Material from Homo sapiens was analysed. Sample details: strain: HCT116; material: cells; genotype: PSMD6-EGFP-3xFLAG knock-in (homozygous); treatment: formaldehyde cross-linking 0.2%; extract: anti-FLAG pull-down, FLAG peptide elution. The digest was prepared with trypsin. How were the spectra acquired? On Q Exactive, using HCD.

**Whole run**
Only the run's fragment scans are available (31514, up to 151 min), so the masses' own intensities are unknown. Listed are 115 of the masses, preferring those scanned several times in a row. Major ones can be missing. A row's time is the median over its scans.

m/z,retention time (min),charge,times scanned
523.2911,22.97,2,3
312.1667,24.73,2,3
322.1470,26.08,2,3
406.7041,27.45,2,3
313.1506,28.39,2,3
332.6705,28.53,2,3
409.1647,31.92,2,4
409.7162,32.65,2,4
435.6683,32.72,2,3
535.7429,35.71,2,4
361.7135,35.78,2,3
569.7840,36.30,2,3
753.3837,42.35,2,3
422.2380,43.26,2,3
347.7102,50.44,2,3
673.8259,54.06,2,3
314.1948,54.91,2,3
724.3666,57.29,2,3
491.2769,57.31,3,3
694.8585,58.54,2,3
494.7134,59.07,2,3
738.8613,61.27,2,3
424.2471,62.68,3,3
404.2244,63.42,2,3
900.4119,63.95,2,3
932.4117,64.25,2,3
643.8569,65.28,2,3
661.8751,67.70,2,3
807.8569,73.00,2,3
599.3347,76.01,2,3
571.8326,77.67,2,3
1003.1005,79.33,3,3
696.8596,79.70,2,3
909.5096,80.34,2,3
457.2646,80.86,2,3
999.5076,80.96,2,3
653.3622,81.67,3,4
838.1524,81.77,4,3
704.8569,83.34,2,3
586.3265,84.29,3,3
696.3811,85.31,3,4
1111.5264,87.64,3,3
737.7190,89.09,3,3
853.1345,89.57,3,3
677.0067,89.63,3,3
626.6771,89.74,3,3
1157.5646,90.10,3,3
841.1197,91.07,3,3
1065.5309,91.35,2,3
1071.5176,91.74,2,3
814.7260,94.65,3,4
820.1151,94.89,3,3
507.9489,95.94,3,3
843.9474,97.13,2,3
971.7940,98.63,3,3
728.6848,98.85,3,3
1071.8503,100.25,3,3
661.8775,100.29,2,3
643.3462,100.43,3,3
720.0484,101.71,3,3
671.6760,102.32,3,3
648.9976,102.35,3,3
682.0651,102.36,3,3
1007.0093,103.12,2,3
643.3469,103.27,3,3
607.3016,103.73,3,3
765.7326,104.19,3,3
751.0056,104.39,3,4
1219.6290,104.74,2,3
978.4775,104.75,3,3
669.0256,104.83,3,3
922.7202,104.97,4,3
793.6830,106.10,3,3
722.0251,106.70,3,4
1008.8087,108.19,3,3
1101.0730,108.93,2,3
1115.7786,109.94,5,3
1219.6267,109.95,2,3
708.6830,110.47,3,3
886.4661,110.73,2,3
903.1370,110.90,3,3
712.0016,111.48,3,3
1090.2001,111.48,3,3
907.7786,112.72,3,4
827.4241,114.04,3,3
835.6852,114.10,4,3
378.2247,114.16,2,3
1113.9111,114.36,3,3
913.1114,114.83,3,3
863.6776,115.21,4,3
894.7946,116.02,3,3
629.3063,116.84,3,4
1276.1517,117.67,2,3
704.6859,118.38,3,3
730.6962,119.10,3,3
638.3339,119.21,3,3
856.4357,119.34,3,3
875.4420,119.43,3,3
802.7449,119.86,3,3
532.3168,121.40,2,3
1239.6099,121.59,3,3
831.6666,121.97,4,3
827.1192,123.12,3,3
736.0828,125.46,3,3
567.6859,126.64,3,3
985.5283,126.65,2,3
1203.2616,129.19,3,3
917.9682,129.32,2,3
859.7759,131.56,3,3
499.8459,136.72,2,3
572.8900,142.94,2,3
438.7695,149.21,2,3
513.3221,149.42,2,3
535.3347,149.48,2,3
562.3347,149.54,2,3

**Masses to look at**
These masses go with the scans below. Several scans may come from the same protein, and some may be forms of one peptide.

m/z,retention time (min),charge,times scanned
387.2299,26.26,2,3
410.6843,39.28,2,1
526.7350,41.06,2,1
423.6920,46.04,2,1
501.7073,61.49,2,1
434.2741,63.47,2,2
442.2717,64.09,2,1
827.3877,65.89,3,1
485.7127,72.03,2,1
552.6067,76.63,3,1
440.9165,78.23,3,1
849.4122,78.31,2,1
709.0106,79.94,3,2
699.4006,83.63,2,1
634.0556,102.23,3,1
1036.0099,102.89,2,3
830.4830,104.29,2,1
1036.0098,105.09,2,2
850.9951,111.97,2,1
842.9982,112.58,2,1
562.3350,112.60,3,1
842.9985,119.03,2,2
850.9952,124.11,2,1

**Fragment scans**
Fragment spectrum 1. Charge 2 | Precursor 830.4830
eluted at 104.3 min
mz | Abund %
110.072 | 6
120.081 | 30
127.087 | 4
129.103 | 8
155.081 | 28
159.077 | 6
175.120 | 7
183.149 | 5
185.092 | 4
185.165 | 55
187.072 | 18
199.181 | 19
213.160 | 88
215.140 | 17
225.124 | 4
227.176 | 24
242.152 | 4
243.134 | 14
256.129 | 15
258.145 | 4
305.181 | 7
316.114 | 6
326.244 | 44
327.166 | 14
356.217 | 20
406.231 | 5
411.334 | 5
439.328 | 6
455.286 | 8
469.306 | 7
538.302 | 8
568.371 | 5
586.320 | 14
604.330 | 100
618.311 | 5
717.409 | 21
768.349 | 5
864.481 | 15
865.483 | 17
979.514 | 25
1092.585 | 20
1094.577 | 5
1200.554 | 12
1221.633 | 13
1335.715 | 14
Peak labels: 305.181 y3 +GTK | 406.231 y4 +T | 604.330 y6 +PT | 717.409 y7 +L | 864.481 y8 +F | 979.514 y9 +N(deam) | 1092.585 y10 +L | 1221.633 y11 +E | 213.160 b2 +LV | 326.244 b3 +L | 439.328 b4 +L | 568.371 b5 +E | 129.103 y1-H2O | 586.320 y6-H2O | 185.165 a2 | 411.334 a4 | 159.077 int TG | 199.181 int LL-CO | 215.140 int LE-CO | 225.124 int LE-H2O | 227.176 int LL | 243.134 int LE | 356.217 int LLE | 455.286 int VLLE | 120.081 F immonium
Possible sequences: {"LVLLELN(deam)FLPTTGTK": 0.99}

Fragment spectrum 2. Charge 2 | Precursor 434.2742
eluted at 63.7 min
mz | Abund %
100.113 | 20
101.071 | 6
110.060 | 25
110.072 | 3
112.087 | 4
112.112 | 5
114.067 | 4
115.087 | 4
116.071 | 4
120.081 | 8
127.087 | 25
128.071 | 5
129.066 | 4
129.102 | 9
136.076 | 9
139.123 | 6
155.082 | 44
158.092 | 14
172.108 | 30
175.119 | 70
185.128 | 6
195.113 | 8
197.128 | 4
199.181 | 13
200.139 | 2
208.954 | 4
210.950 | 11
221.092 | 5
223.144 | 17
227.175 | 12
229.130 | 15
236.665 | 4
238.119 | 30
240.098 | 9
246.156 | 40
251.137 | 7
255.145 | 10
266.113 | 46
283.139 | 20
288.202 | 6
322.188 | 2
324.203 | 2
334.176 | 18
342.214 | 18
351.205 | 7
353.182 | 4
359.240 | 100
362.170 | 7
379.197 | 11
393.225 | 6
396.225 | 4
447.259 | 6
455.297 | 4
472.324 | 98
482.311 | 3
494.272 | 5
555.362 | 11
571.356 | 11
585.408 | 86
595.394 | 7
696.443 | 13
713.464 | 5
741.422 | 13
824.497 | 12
Peak labels: 175.119 y1 +R | 246.156 y2 +A | 359.240 y3 +L | 472.324 y4 +I | 236.665 y4++ | 585.408 y5 +L | 713.464 y6 +Q | 155.082 b1 +(+26)-Q | 283.139 b2 +Q | 396.225 b3 +L | 158.092 y1-NH3 | 229.130 y2-NH3 | 342.214 y3-NH3 | 455.297 y4-NH3 | 696.443 y6-NH3 | 266.113 b2-NH3 | 379.197 b3-NH3 | 127.087 a1 | 255.145 a2 | 185.128 int LA | 199.181 int LI-CO | 227.175 int LI | 101.071 Q immonium | 112.087 R-NH3 immonium
Possible sequences: {"(+26)-QQLILAR": 0.90}

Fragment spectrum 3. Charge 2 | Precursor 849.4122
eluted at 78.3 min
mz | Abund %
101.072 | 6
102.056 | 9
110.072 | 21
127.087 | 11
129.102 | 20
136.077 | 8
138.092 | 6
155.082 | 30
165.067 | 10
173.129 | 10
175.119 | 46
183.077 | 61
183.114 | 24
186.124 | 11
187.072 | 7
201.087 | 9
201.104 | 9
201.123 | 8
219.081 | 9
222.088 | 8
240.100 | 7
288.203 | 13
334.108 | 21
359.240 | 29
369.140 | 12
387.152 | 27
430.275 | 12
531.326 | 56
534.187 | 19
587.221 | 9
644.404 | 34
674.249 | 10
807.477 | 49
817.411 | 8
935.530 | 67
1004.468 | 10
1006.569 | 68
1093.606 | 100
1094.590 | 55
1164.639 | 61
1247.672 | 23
Peak labels: 175.119 y1 +R | 288.203 y2 +L | 359.240 y3 +A | 430.275 y4 +A | 531.326 y5 +T | 644.404 y6 +I | 807.477 y7 +Y | 935.530 y8 +Q | 1006.569 y9 +A | 1093.606 y10 +S | 1164.639 y11 +A | 201.087 b2 +(ac)-AS | 387.152 b4 +GE | 534.187 b5 +M(ox) | 1247.672 y12-CH4SO | 183.077 b2-H2O | 240.100 b3-H2O | 369.140 b4-H2O | 674.249 b7-H2O | 817.411 parent-CH4SO++ | 187.072 int GE | 219.081 int M(ox)A | 334.108 int GEM(ox) | 101.072 Q immonium | 102.056 E immonium | 136.077 Y immonium
Possible sequences: {"(ac)-ASGEM(ox)ASAQYITAALR": 0.85}

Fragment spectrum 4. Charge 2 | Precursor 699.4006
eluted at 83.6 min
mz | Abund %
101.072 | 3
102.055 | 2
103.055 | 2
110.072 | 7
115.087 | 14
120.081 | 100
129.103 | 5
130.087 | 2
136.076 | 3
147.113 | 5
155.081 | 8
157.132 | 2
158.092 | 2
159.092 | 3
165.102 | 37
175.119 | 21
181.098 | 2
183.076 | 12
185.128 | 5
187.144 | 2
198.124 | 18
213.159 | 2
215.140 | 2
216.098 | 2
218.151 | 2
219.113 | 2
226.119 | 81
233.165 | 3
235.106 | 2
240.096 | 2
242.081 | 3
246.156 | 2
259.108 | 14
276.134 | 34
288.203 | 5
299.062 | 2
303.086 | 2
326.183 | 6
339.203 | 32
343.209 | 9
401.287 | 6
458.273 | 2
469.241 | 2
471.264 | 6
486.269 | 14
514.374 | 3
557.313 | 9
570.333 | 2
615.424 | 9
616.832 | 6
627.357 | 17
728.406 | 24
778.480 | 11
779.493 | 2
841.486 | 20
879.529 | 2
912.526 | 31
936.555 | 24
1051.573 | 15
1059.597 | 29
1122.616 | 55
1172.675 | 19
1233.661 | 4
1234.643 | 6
Peak labels: 175.119 y1 +R | 246.156 y2 +A | 343.209 y3 +P | 471.264 y4 +Q | 570.333 y5 +V | 627.357 y6 +G | 728.406 y7 +T | 841.486 y8 +L | 912.526 y9 +A | 1059.597 y10 +F | 1172.675 y11 +L | 226.119 b2 +(+26)-AQ | 339.203 b3 +L | 486.269 b4 +F | 557.313 b5 +A | 158.092 y1-NH3 | 326.183 y3-NH3 | 469.241 b4-NH3 | 198.124 a2 | 458.273 a4 | 157.132 int AL-CO | 185.128 int AL | 187.144 int LT-CO | 215.140 int LT | 219.113 int FA | 101.072 Q immonium | 120.081 F immonium
Possible sequences: {"(+26)-AQLFALTGVQPAR": 0.85}

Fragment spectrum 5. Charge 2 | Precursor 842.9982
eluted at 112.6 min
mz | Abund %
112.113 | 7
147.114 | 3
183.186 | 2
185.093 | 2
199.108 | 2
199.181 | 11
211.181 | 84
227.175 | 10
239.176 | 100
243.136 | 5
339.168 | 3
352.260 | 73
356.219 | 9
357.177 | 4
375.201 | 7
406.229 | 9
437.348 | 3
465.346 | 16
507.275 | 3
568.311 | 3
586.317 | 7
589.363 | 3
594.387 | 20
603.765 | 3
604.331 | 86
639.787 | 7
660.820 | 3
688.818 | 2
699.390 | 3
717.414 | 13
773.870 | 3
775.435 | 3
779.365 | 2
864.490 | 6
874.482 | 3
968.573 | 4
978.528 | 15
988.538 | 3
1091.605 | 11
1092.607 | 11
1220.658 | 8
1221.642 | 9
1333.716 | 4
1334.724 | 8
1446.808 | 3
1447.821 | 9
Relative to scan 1, this peptide measures about 25.03 Da heavier. Shared peaks include scan 1's y4, y6, y7 and y8.
Peak labels: 147.114 y1 +K | 406.229 y4 +TGT | 507.275 y5 +T | 604.331 y6 +P | 717.414 y7 +L | 864.490 y8 +F | 978.528 y9 +N | 1091.605 y10 +L | 1220.658 y11 +E | 1333.716 y12 +L | 1446.808 y13 +L | 239.176 b2 +(+26)-LV | 352.260 b3 +L | 465.346 b4 +L | 594.387 b5 +E | 968.573 b8 +LNF | 586.317 y6-H2O | 699.390 y7-H2O | 112.113 a1 | 211.181 a2 | 437.348 a4 | 199.108 int PT | 199.181 int LL-CO | 227.175 int LL | 243.136 int LE | 339.168 int ELN-H2O | 356.219 int LLE | 357.177 int ELN | 375.201 int LNF | 1092.607 y10 M+1
Possible sequences: {"(+26)-LVLLELNFLPTTGTK": 0.90}

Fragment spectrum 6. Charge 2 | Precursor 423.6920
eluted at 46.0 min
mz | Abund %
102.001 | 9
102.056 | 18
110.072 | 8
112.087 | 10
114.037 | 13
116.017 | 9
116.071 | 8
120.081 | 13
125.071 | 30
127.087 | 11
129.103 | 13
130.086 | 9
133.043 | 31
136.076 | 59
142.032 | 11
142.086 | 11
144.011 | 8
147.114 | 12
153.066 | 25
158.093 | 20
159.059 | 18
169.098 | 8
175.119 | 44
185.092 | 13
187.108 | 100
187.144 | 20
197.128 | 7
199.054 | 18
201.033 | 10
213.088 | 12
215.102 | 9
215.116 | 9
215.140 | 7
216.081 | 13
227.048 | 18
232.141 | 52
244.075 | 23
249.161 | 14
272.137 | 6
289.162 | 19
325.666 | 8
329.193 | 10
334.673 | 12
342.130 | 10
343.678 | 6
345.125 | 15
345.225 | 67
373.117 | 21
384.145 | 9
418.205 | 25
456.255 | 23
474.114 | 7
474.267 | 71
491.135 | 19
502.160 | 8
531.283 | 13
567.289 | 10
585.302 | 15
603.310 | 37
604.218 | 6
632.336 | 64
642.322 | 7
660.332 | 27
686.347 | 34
Peak labels: 175.119 y1 +R | 232.141 y2 +G | 345.225 y3 +L | 474.267 y4 +E | 603.310 y5 +E | 660.332 y6 +G | 244.075 b2 +(+26)-C(cam)G | 373.117 b3 +E | 502.160 b4 +E | 158.093 y1-NH3 | 215.116 y2-NH3 | 456.255 y4-H2O | 585.302 y5-H2O | 642.322 y6-H2O | 159.059 a1 | 216.081 a2 | 345.125 a3 | 102.056 E immonium | 112.087 R-NH3 immonium | 133.043 C(cam) immonium
Possible sequences: {"(+26)-C(cam)GEELGR": 0.90}

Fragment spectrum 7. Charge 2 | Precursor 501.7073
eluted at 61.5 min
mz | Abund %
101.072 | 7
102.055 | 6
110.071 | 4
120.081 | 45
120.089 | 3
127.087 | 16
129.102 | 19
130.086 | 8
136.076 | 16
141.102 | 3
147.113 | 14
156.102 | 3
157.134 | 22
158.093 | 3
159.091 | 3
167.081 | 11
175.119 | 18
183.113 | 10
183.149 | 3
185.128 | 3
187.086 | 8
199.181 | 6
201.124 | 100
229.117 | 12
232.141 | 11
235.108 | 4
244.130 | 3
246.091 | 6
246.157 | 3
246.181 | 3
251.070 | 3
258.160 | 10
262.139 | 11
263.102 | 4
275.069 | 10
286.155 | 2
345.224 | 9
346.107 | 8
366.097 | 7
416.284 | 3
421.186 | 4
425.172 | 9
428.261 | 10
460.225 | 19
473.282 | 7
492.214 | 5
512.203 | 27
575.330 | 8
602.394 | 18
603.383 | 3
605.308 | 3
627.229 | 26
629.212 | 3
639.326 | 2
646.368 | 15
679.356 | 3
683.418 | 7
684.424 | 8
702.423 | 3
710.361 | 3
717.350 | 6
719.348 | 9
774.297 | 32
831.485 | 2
Peak labels: 147.113 y1 +K | 262.139 y2 +D | 425.172 y3 +M(diox) | 512.203 y4 +S | 627.229 y5 +D | 774.297 y6 +F | 229.117 b2 +DL | 129.102 y1-H2O | 130.086 y1-NH3 | 244.130 y2-H2O | 201.124 a2 | 235.108 int FD-CO | 251.070 int SM(diox) | 263.102 int FD | 366.097 int DSM(diox) | 120.081 F immonium
Possible sequences: {"DLFDSM(diox)DK": 0.90}

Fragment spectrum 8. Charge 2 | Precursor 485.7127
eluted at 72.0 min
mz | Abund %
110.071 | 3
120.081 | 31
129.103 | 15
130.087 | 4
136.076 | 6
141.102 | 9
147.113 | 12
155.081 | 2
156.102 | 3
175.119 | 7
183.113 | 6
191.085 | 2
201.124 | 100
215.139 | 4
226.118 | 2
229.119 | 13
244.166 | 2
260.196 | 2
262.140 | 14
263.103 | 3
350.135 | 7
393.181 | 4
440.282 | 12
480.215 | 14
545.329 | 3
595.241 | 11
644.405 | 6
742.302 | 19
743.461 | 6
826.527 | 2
Relative to scan 7, the neutral mass is about 31.99 Da lighter. The peaks in common include that scan's b2, y1 and y2. Moved by the same mass: scan 7's y3 to 393.181, y4 to 480.215, y5 to 595.241, y6 to 742.302.
Peak labels: 147.113 y1 +K | 262.140 y2 +D | 393.181 y3 +M | 480.215 y4 +S | 595.241 y5 +D | 742.302 y6 +F | 229.119 b2 +DL | 129.103 y1-H2O | 130.087 y1-NH3 | 201.124 a2 | 263.103 int FD | 350.135 int FDS | 120.081 F immonium
Possible sequences: {"DLFDSMDK": 0.99}

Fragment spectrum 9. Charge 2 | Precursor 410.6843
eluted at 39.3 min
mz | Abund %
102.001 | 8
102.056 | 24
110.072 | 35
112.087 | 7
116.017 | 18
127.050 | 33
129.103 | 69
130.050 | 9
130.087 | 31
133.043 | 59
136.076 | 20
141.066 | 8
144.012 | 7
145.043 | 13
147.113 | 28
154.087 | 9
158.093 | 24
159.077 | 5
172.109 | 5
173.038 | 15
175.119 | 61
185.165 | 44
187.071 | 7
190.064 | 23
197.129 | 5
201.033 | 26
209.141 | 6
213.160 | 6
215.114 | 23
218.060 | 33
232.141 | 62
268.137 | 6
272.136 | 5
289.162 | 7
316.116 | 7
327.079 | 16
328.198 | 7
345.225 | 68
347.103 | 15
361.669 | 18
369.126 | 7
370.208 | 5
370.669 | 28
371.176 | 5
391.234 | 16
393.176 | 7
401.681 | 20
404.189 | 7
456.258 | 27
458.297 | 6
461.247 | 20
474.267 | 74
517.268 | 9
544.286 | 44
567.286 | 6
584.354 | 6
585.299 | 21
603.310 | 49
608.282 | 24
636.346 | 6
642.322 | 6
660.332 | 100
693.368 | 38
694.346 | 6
Compared with scan 6, the neutral mass is about 26.02 Da lighter. The peaks in common include that scan's y1, y2, y3, y4, y5 and y6. Moved by the same mass: scan 6's b2 to 218.060, b3 to 347.103.
Peak labels: 175.119 y1 +R | 232.141 y2 +G | 345.225 y3 +L | 474.267 y4 +E | 603.310 y5 +E | 660.332 y6 +G | 218.060 b2 +C(cam)G | 347.103 b3 +E | 158.093 y1-NH3 | 215.114 y2-NH3 | 328.198 y3-NH3 | 456.258 y4-H2O | 585.299 y5-H2O | 642.322 y6-H2O | 133.043 a1 | 190.064 a2 | 401.681 parent-H2O++ | 159.077 int GE-CO | 187.071 int GE | 316.116 int GEE | 102.056 E immonium | 112.087 R-NH3 immonium
Possible sequences: {"C(cam)GEELGR": 0.99}

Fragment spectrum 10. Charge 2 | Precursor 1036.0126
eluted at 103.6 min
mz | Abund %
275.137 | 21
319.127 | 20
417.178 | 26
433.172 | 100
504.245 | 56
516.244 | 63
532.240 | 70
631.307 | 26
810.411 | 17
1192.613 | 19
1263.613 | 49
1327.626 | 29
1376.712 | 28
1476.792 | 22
Peak labels: 532.240 y4 | 1327.626 y10 | 631.307 b6
Possible sequences: {"(ac)-MAALTTLFKYIDENQDR": 0.60}

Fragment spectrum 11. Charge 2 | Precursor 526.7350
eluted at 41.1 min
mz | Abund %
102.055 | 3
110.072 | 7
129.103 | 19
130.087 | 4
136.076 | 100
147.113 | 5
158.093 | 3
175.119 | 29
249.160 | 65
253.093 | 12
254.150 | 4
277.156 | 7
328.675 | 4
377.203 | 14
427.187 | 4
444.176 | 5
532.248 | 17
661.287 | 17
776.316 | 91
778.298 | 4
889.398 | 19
Peak labels: 175.119 y1 +R | 532.248 y4 +NQD | 661.287 y5 +E | 776.316 y6 +D | 889.398 y7 +I | 277.156 b2 +YI | 158.093 y1-NH3 | 249.160 a2 | 102.055 E immonium | 136.076 Y immonium
Possible sequences: {"YIDENQDR": 0.99}

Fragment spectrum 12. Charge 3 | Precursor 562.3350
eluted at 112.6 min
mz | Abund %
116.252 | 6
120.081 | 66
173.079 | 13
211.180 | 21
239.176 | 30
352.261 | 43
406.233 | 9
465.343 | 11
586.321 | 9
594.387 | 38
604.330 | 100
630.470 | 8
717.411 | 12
The same neutral mass as scan 5, at another charge and at about the same time. Shared peaks include scan 5's b2, b3, b4, b5, y4, y6 and y7.
Peak labels: 406.233 y4 | 604.330 y6 +PT | 717.411 y7 +L | 239.176 b2 +(+26)-LV | 352.261 b3 +L | 465.343 b4 +L | 594.387 b5 +E | 586.321 y6-H2O | 211.180 a2 | 120.081 F immonium
Possible sequences: {"(+26)-LVLLELNFLPTTGTK": 0.90}

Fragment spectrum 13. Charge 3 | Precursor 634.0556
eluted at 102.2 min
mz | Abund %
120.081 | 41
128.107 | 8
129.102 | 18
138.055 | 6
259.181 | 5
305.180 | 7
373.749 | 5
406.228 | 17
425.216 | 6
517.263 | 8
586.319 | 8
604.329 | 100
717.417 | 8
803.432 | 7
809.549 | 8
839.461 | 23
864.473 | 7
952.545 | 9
Compared with scan 12, the neutral mass is about 215.16 Da heavier. Shared peaks include that scan's y4, y6 and y7. Shifted by that mass: that scan's b5 to 809.549 (b7 here).
Peak labels: 305.180 y3 +GTK | 406.228 y4 +T | 604.329 y6 +PT | 717.417 y7 +L | 864.473 y8 +F | 809.549 b7 | 129.102 y1-H2O | 586.319 y6-H2O | 120.081 F immonium
Possible sequences: {"LKLVLLELNFLPTTGTK": 0.90}

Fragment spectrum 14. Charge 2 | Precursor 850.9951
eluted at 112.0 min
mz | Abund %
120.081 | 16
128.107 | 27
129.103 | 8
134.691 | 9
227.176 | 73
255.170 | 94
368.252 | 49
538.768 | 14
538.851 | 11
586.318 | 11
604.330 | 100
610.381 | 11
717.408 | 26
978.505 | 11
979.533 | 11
Peak labels: 604.330 y6 | 717.408 y7 +L | 255.170 b2 +(ac)-LV | 368.252 b3 +L | 610.381 b5 +LE | 129.103 y1-H2O | 586.318 y6-H2O | 128.107 a1 | 227.176 a2 | 120.081 F immonium
Possible sequences: {"(ac)-LVLLELNFLPTTGTK": 0.40}

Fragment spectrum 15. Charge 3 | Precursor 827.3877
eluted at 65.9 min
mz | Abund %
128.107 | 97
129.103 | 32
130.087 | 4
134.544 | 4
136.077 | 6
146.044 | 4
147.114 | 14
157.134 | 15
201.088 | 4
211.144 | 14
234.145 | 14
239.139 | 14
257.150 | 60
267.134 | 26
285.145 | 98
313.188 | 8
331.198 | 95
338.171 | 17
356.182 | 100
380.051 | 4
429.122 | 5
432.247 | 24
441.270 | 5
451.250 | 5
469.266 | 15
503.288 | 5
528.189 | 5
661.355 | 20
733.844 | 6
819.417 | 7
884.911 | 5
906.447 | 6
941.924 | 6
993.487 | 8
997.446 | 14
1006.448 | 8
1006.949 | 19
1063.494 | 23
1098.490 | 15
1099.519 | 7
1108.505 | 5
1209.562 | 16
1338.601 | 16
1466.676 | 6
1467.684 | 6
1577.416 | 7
Peak labels: 147.114 y1 +K | 234.145 y2 +S | 331.198 y3 +P | 432.247 y4 +T | 503.288 y5 +A | 661.355 y7 +SA | 819.417 y9 +SA | 906.447 y10 +S | 993.487 y11 +S | 1108.505 y12 +D | 1209.562 y13 +T | 1338.601 y14 +E | 1466.676 y15 +K | 733.844 y15++ | 941.924 y19++ | 1006.448 y20++ +E | 1098.490 y22++ +AI | 285.145 b2 +(ac)-LE | 356.182 b3 +A | 469.266 b4 +I | 129.103 y1-H2O | 130.087 y1-NH3 | 313.188 y3-H2O | 997.446 y20-H2O++ | 267.134 b2-H2O | 338.171 b3-H2O | 451.250 b4-H2O | 128.107 a1 | 257.150 a2 | 441.270 a4 | 201.088 int EA | 1006.949 y20++ M+1 | 1467.684 y15 M+1
Possible sequences: {"(ac)-LEAIEDDSVKETDSSSASAATPSK": 0.85}

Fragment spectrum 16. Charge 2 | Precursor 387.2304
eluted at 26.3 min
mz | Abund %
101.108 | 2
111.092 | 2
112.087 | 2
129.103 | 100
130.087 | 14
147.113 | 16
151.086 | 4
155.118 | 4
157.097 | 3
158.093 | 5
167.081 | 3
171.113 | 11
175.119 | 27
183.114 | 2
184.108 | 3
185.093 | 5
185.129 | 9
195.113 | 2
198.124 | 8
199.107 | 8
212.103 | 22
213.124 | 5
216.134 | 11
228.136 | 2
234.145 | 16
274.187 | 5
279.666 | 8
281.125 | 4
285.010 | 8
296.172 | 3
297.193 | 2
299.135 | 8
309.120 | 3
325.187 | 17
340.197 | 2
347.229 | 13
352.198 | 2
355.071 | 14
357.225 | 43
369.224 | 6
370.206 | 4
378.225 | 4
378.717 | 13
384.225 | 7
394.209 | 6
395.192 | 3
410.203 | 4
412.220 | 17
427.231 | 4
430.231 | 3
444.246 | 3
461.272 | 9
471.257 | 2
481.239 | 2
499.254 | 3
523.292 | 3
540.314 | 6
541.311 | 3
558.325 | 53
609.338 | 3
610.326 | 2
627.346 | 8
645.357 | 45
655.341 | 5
Peak labels: 147.113 y1 +K | 234.145 y2 +S | 347.229 y3 +L | 461.272 y4 +N | 558.325 y5 +P | 279.666 y5++ | 645.357 y6 +S | 216.134 b2 +KS | 427.231 b4 +PN | 540.314 b5 +L | 627.346 b6 +S | 129.103 y1-H2O | 130.087 y1-NH3 | 444.246 y4-NH3 | 198.124 b2-H2O | 199.107 b2-NH3 | 410.203 b4-NH3 | 523.292 b5-NH3 | 609.338 b6-H2O | 610.326 b6-NH3 | 101.108 a1 | 378.225 parent-H2O++ | 378.717 parent-NH3++ | 281.125 int SPN-H2O | 299.135 int SPN | 325.187 int PNL | 412.220 int SPNL
Possible sequences: {"KSPNLSK": 0.99}

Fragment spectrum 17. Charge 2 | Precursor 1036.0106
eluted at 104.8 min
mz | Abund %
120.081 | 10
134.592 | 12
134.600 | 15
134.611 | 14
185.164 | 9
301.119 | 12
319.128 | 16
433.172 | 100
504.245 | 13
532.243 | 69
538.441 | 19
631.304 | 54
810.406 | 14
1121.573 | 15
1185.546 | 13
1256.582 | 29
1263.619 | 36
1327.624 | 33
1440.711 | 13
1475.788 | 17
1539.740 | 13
Peak labels: 532.243 y4 | 1327.624 y10 | 1440.711 y11 +L | 631.304 b6 | 120.081 F immonium
Possible sequences: {"(ac)-MAALTTLFKYIDENQDR": 0.60}

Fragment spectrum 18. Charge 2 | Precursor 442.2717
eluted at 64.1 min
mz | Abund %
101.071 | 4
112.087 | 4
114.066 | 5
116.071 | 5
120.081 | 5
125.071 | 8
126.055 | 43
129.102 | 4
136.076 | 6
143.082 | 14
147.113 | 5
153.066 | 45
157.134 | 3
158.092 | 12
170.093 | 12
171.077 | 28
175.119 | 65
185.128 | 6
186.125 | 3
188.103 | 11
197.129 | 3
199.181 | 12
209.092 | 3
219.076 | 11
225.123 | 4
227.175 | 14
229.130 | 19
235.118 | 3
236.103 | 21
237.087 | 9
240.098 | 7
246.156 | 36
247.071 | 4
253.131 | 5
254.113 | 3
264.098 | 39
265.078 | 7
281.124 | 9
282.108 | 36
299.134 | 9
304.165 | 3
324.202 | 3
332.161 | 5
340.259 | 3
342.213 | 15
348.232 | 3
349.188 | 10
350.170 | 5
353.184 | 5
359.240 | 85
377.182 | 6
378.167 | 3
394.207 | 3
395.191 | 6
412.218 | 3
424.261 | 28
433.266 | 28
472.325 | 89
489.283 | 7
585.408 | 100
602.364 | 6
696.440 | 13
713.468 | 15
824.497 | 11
Relative to scan 2, the neutral mass is about 16.00 Da heavier. Shared peaks include that scan's y1, y2, y3, y4, y5 and y6. Shifted by that mass: scan 2's b1 to 171.077, b2 to 299.134, b3 to 412.218.
Peak labels: 175.119 y1 +R | 246.156 y2 +A | 359.240 y3 +L | 472.325 y4 +I | 585.408 y5 +L | 713.468 y6 +Q | 171.077 b1 +(ac)-Q | 299.134 b2 +Q | 412.218 b3 +L | 158.092 y1-NH3 | 229.130 y2-NH3 | 342.213 y3-NH3 | 696.440 y6-NH3 | 281.124 b2-H2O | 282.108 b2-NH3 | 394.207 b3-H2O | 395.191 b3-NH3 | 143.082 a1 | 433.266 parent-H2O++ | 157.134 int LA-CO | 185.128 int LA | 199.181 int LI-CO | 227.175 int LI | 340.259 int LIL | 101.071 Q immonium | 112.087 R-NH3 immonium
Possible sequences: {"(ac)-QQLILAR": 0.85}

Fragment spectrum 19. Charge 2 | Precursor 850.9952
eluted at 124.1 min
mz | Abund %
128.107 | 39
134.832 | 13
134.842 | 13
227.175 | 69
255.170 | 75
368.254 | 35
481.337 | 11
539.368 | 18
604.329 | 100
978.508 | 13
Peak labels: 604.329 y6 | 255.170 b2 +(ac)-LV | 368.254 b3 +L | 481.337 b4 +L | 128.107 a1 | 227.175 a2
Possible sequences: {"(ac)-LVLLELNFLPTTGTK": 0.40}

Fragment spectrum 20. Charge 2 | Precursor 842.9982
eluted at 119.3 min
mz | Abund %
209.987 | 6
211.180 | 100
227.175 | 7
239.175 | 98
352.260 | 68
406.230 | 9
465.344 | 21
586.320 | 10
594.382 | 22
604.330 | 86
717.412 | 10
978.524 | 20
The same precursor as scan 5, but 7 min later. Shared peaks include scan 5's b2, b3, b4, b5, y4, y6, y7 and y9.
Peak labels: 406.230 y4 | 604.330 y6 +PT | 717.412 y7 +L | 978.524 y9 +NF | 239.175 b2 +(+26)-LV | 352.260 b3 +L | 465.344 b4 +L | 594.382 b5 +E | 586.320 y6-H2O | 211.180 a2 | 227.175 int LL
Possible sequences: {"(+26)-LVLLELNFLPTTGTK": 0.90}

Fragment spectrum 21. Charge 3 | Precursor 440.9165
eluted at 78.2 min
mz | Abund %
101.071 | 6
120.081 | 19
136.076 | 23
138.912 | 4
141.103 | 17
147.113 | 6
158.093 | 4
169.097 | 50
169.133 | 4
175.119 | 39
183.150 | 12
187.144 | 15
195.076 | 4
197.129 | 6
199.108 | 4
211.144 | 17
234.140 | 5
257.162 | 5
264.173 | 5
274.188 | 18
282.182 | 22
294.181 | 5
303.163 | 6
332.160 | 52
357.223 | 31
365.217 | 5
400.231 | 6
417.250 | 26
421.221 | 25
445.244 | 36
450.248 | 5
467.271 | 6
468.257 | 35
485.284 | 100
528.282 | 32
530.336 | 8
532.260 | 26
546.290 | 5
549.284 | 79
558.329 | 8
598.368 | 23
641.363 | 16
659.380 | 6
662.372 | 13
Peak labels: 175.119 y1 +R | 274.188 y2 +V | 421.221 y3 +M(ox) | 549.284 y4 +Q | 662.372 y5 +I | 211.144 b2 +LP | 282.182 b3 +A | 445.244 b4 +Y | 558.329 b5 +L | 659.380 b6 +T | 158.093 y1-NH3 | 257.162 y2-NH3 | 357.223 y3-CH4SO | 485.284 y4-CH4SO | 532.260 y4-NH3 | 598.368 y5-CH4SO | 264.173 b3-H2O | 641.363 b6-H2O | 183.150 a2 | 417.250 a4 | 530.336 a5 | 141.103 int PA-CO | 169.097 int PA | 332.160 int PAY | 546.290 int PAYLT | 101.071 Q immonium | 136.076 Y immonium
Possible sequences: {"LPAYLTIQM(ox)VR": 0.99}

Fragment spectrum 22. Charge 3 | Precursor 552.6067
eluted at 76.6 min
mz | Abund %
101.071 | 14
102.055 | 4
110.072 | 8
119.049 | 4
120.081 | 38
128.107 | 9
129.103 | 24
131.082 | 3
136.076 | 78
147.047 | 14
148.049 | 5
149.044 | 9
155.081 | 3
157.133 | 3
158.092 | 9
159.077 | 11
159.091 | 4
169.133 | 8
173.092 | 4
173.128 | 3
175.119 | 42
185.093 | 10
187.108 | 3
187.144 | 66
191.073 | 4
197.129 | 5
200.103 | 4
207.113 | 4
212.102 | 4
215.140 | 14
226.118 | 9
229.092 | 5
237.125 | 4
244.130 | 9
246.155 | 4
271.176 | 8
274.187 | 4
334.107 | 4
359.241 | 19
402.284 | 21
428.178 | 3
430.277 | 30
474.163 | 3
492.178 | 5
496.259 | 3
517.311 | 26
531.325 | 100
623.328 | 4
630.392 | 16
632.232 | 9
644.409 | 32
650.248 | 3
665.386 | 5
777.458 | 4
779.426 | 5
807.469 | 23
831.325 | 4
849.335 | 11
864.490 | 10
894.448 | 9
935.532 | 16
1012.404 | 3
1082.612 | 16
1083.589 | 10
Against scan 3, the neutral mass is about 42.01 Da lighter. The peaks in common include scan 3's y1, y3, y4, y5, y6, y7 and y8. Moved by the same mass: that scan's b2 to 159.077, b5 to 492.178.
Peak labels: 175.119 y1 +R | 359.241 y3 +AL | 430.277 y4 +A | 531.325 y5 +T | 644.409 y6 +I | 807.469 y7 +Y | 935.532 y8 +Q | 159.077 b2 +AS | 492.178 b5 +GEM(ox) | 650.248 b7 +AS | 849.335 b9 +AQ | 1012.404 b10 +Y | 158.092 y1-NH3 | 271.176 y2-NH3 | 428.178 b5-CH4SO | 474.163 b5-H2O | 632.232 b7-H2O | 831.325 b9-H2O | 131.082 a2 | 155.081 int TA-H2O | 173.092 int TA | 200.103 int AQ | 226.118 int TAA-H2O | 244.130 int TAA | 334.107 int GEM(ox) | 101.071 Q immonium | 102.055 E immonium | 136.076 Y immonium
Possible sequences: {"ASGEM(ox)ASAQYITAALR": 0.99}
Probable co-eluting peptide: TLNNKFASFIDKVR, charge 3, m/z 551.64; its peaks: 215.140 b2 | 274.187 y2 | 402.284 y3 | 517.311 y4 | 630.392 y5 | 777.458 y6 | 864.490 y7

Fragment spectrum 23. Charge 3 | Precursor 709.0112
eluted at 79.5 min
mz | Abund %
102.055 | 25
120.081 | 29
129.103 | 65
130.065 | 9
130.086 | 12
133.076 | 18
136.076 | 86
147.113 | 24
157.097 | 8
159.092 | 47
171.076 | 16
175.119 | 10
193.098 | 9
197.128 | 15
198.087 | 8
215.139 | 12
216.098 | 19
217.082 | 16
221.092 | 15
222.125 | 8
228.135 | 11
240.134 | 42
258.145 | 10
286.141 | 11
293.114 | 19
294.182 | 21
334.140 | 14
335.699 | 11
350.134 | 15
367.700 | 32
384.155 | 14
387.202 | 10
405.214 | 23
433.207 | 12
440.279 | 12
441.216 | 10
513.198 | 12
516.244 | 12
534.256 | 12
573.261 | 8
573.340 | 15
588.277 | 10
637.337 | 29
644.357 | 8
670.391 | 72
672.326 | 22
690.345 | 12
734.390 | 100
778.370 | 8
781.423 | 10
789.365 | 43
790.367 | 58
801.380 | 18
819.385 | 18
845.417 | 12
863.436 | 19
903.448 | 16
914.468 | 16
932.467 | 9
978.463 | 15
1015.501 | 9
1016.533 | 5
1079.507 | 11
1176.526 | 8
Peak labels: 147.113 y1 +K | 294.182 y2 +F | 197.128 y3++ +V | 637.337 y5 +PM(ox) | 734.390 y6 +P | 367.700 y6++ | 863.436 y7 +E | 978.463 y8 +D | 1079.507 y9 +T | 258.145 b2 +EK | 405.214 b3 +F | 534.256 b4 +E | 690.345 b6 +GV | 819.385 b7 +E | 932.467 b8 +L | 129.103 y1-H2O | 130.086 y1-NH3 | 573.340 y5-CH4SO | 670.391 y6-CH4SO | 335.699 y6-CH4SO++ | 845.417 y7-H2O | 1176.526 y10-NH3 | 588.277 y10-H2O++ | 240.134 b2-H2O | 387.202 b3-H2O | 516.244 b4-H2O | 573.261 b5-H2O | 801.380 b7-H2O | 914.468 b8-H2O | 102.055 a1 | 157.097 int GV | 198.087 int NT-H2O | 216.098 int NT | 217.082 int TD | 228.135 int LN | 286.141 int EGV | 334.140 int FEG | 433.207 int FEGV | 441.216 int PPM(ox)V | 120.081 F immonium
Possible sequences: {"EKFEGVELNTDEPPM(ox)VFK": 0.99}

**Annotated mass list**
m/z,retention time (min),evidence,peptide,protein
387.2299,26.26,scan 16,KSPNLSK,PSMD8 (or a close relative)
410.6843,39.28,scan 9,C(cam)GEELGR,PSMD8
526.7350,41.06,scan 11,YIDENQDR,CNDP2
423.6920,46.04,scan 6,(+26)-C(cam)GEELGR,PSMD8
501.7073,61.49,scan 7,DLFDSM(diox)DK,USP14
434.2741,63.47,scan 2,(+26)-QQLILAR,PSMD8
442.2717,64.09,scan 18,(ac)-QQLILAR,PSMD8
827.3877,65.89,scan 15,(ac)-LEAIEDDSVKETDSSSASAATPSK,USP14
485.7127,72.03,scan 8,DLFDSMDK,USP14
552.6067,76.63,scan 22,ASGEM(ox)ASAQYITAALR,USP14
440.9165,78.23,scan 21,LPAYLTIQM(ox)VR,USP14
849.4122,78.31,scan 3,(ac)-ASGEM(ox)ASAQYITAALR,USP14
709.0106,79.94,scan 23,EKFEGVELNTDEPPM(ox)VFK,USP14
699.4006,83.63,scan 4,(+26)-AQLFALTGVQPAR,USP14
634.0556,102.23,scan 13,LKLVLLELNFLPTTGTK,PSMD8
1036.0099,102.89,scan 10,(ac)-MAALTTLFKYIDENQDR (uncertain),"CNDP2, if the peptide is right"
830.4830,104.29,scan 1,LVLLELN(deam)FLPTTGTK,PSMD8
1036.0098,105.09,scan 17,(ac)-MAALTTLFKYIDENQDR (uncertain),"CNDP2, if the peptide is right"
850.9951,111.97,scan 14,(ac)-LVLLELNFLPTTGTK (only a guess),"PSMD8, if the peptide is right"
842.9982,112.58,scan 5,(+26)-LVLLELNFLPTTGTK,PSMD8
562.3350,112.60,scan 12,(+26)-LVLLELNFLPTTGTK,PSMD8
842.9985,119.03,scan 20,(+26)-LVLLELNFLPTTGTK,PSMD8
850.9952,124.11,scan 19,(ac)-LVLLELNFLPTTGTK (only a guess),"PSMD8, if the peptide is right"

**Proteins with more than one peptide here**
- Scans 1, 2, 5, 6, 9, 12, 13, 16, 18 and 20: 5 peptides of 26S proteasome non-ATPase regulatory subunit 8 (PSMD8, P48556). These scans cover residues 105-135 and 139-145 of its 350 residues. 1 of the peptides could also come from a close relative. Scans 14 and 19 may belong here too.
- Scans 3, 4, 7, 8, 15, 21, 22 and 23: 6 peptides of Ubiquitin carboxyl-terminal hydrolase 14 (USP14, P54578). These scans cover residues 13-43, 142-165, 215-238 and 320-330 of its 494 residues.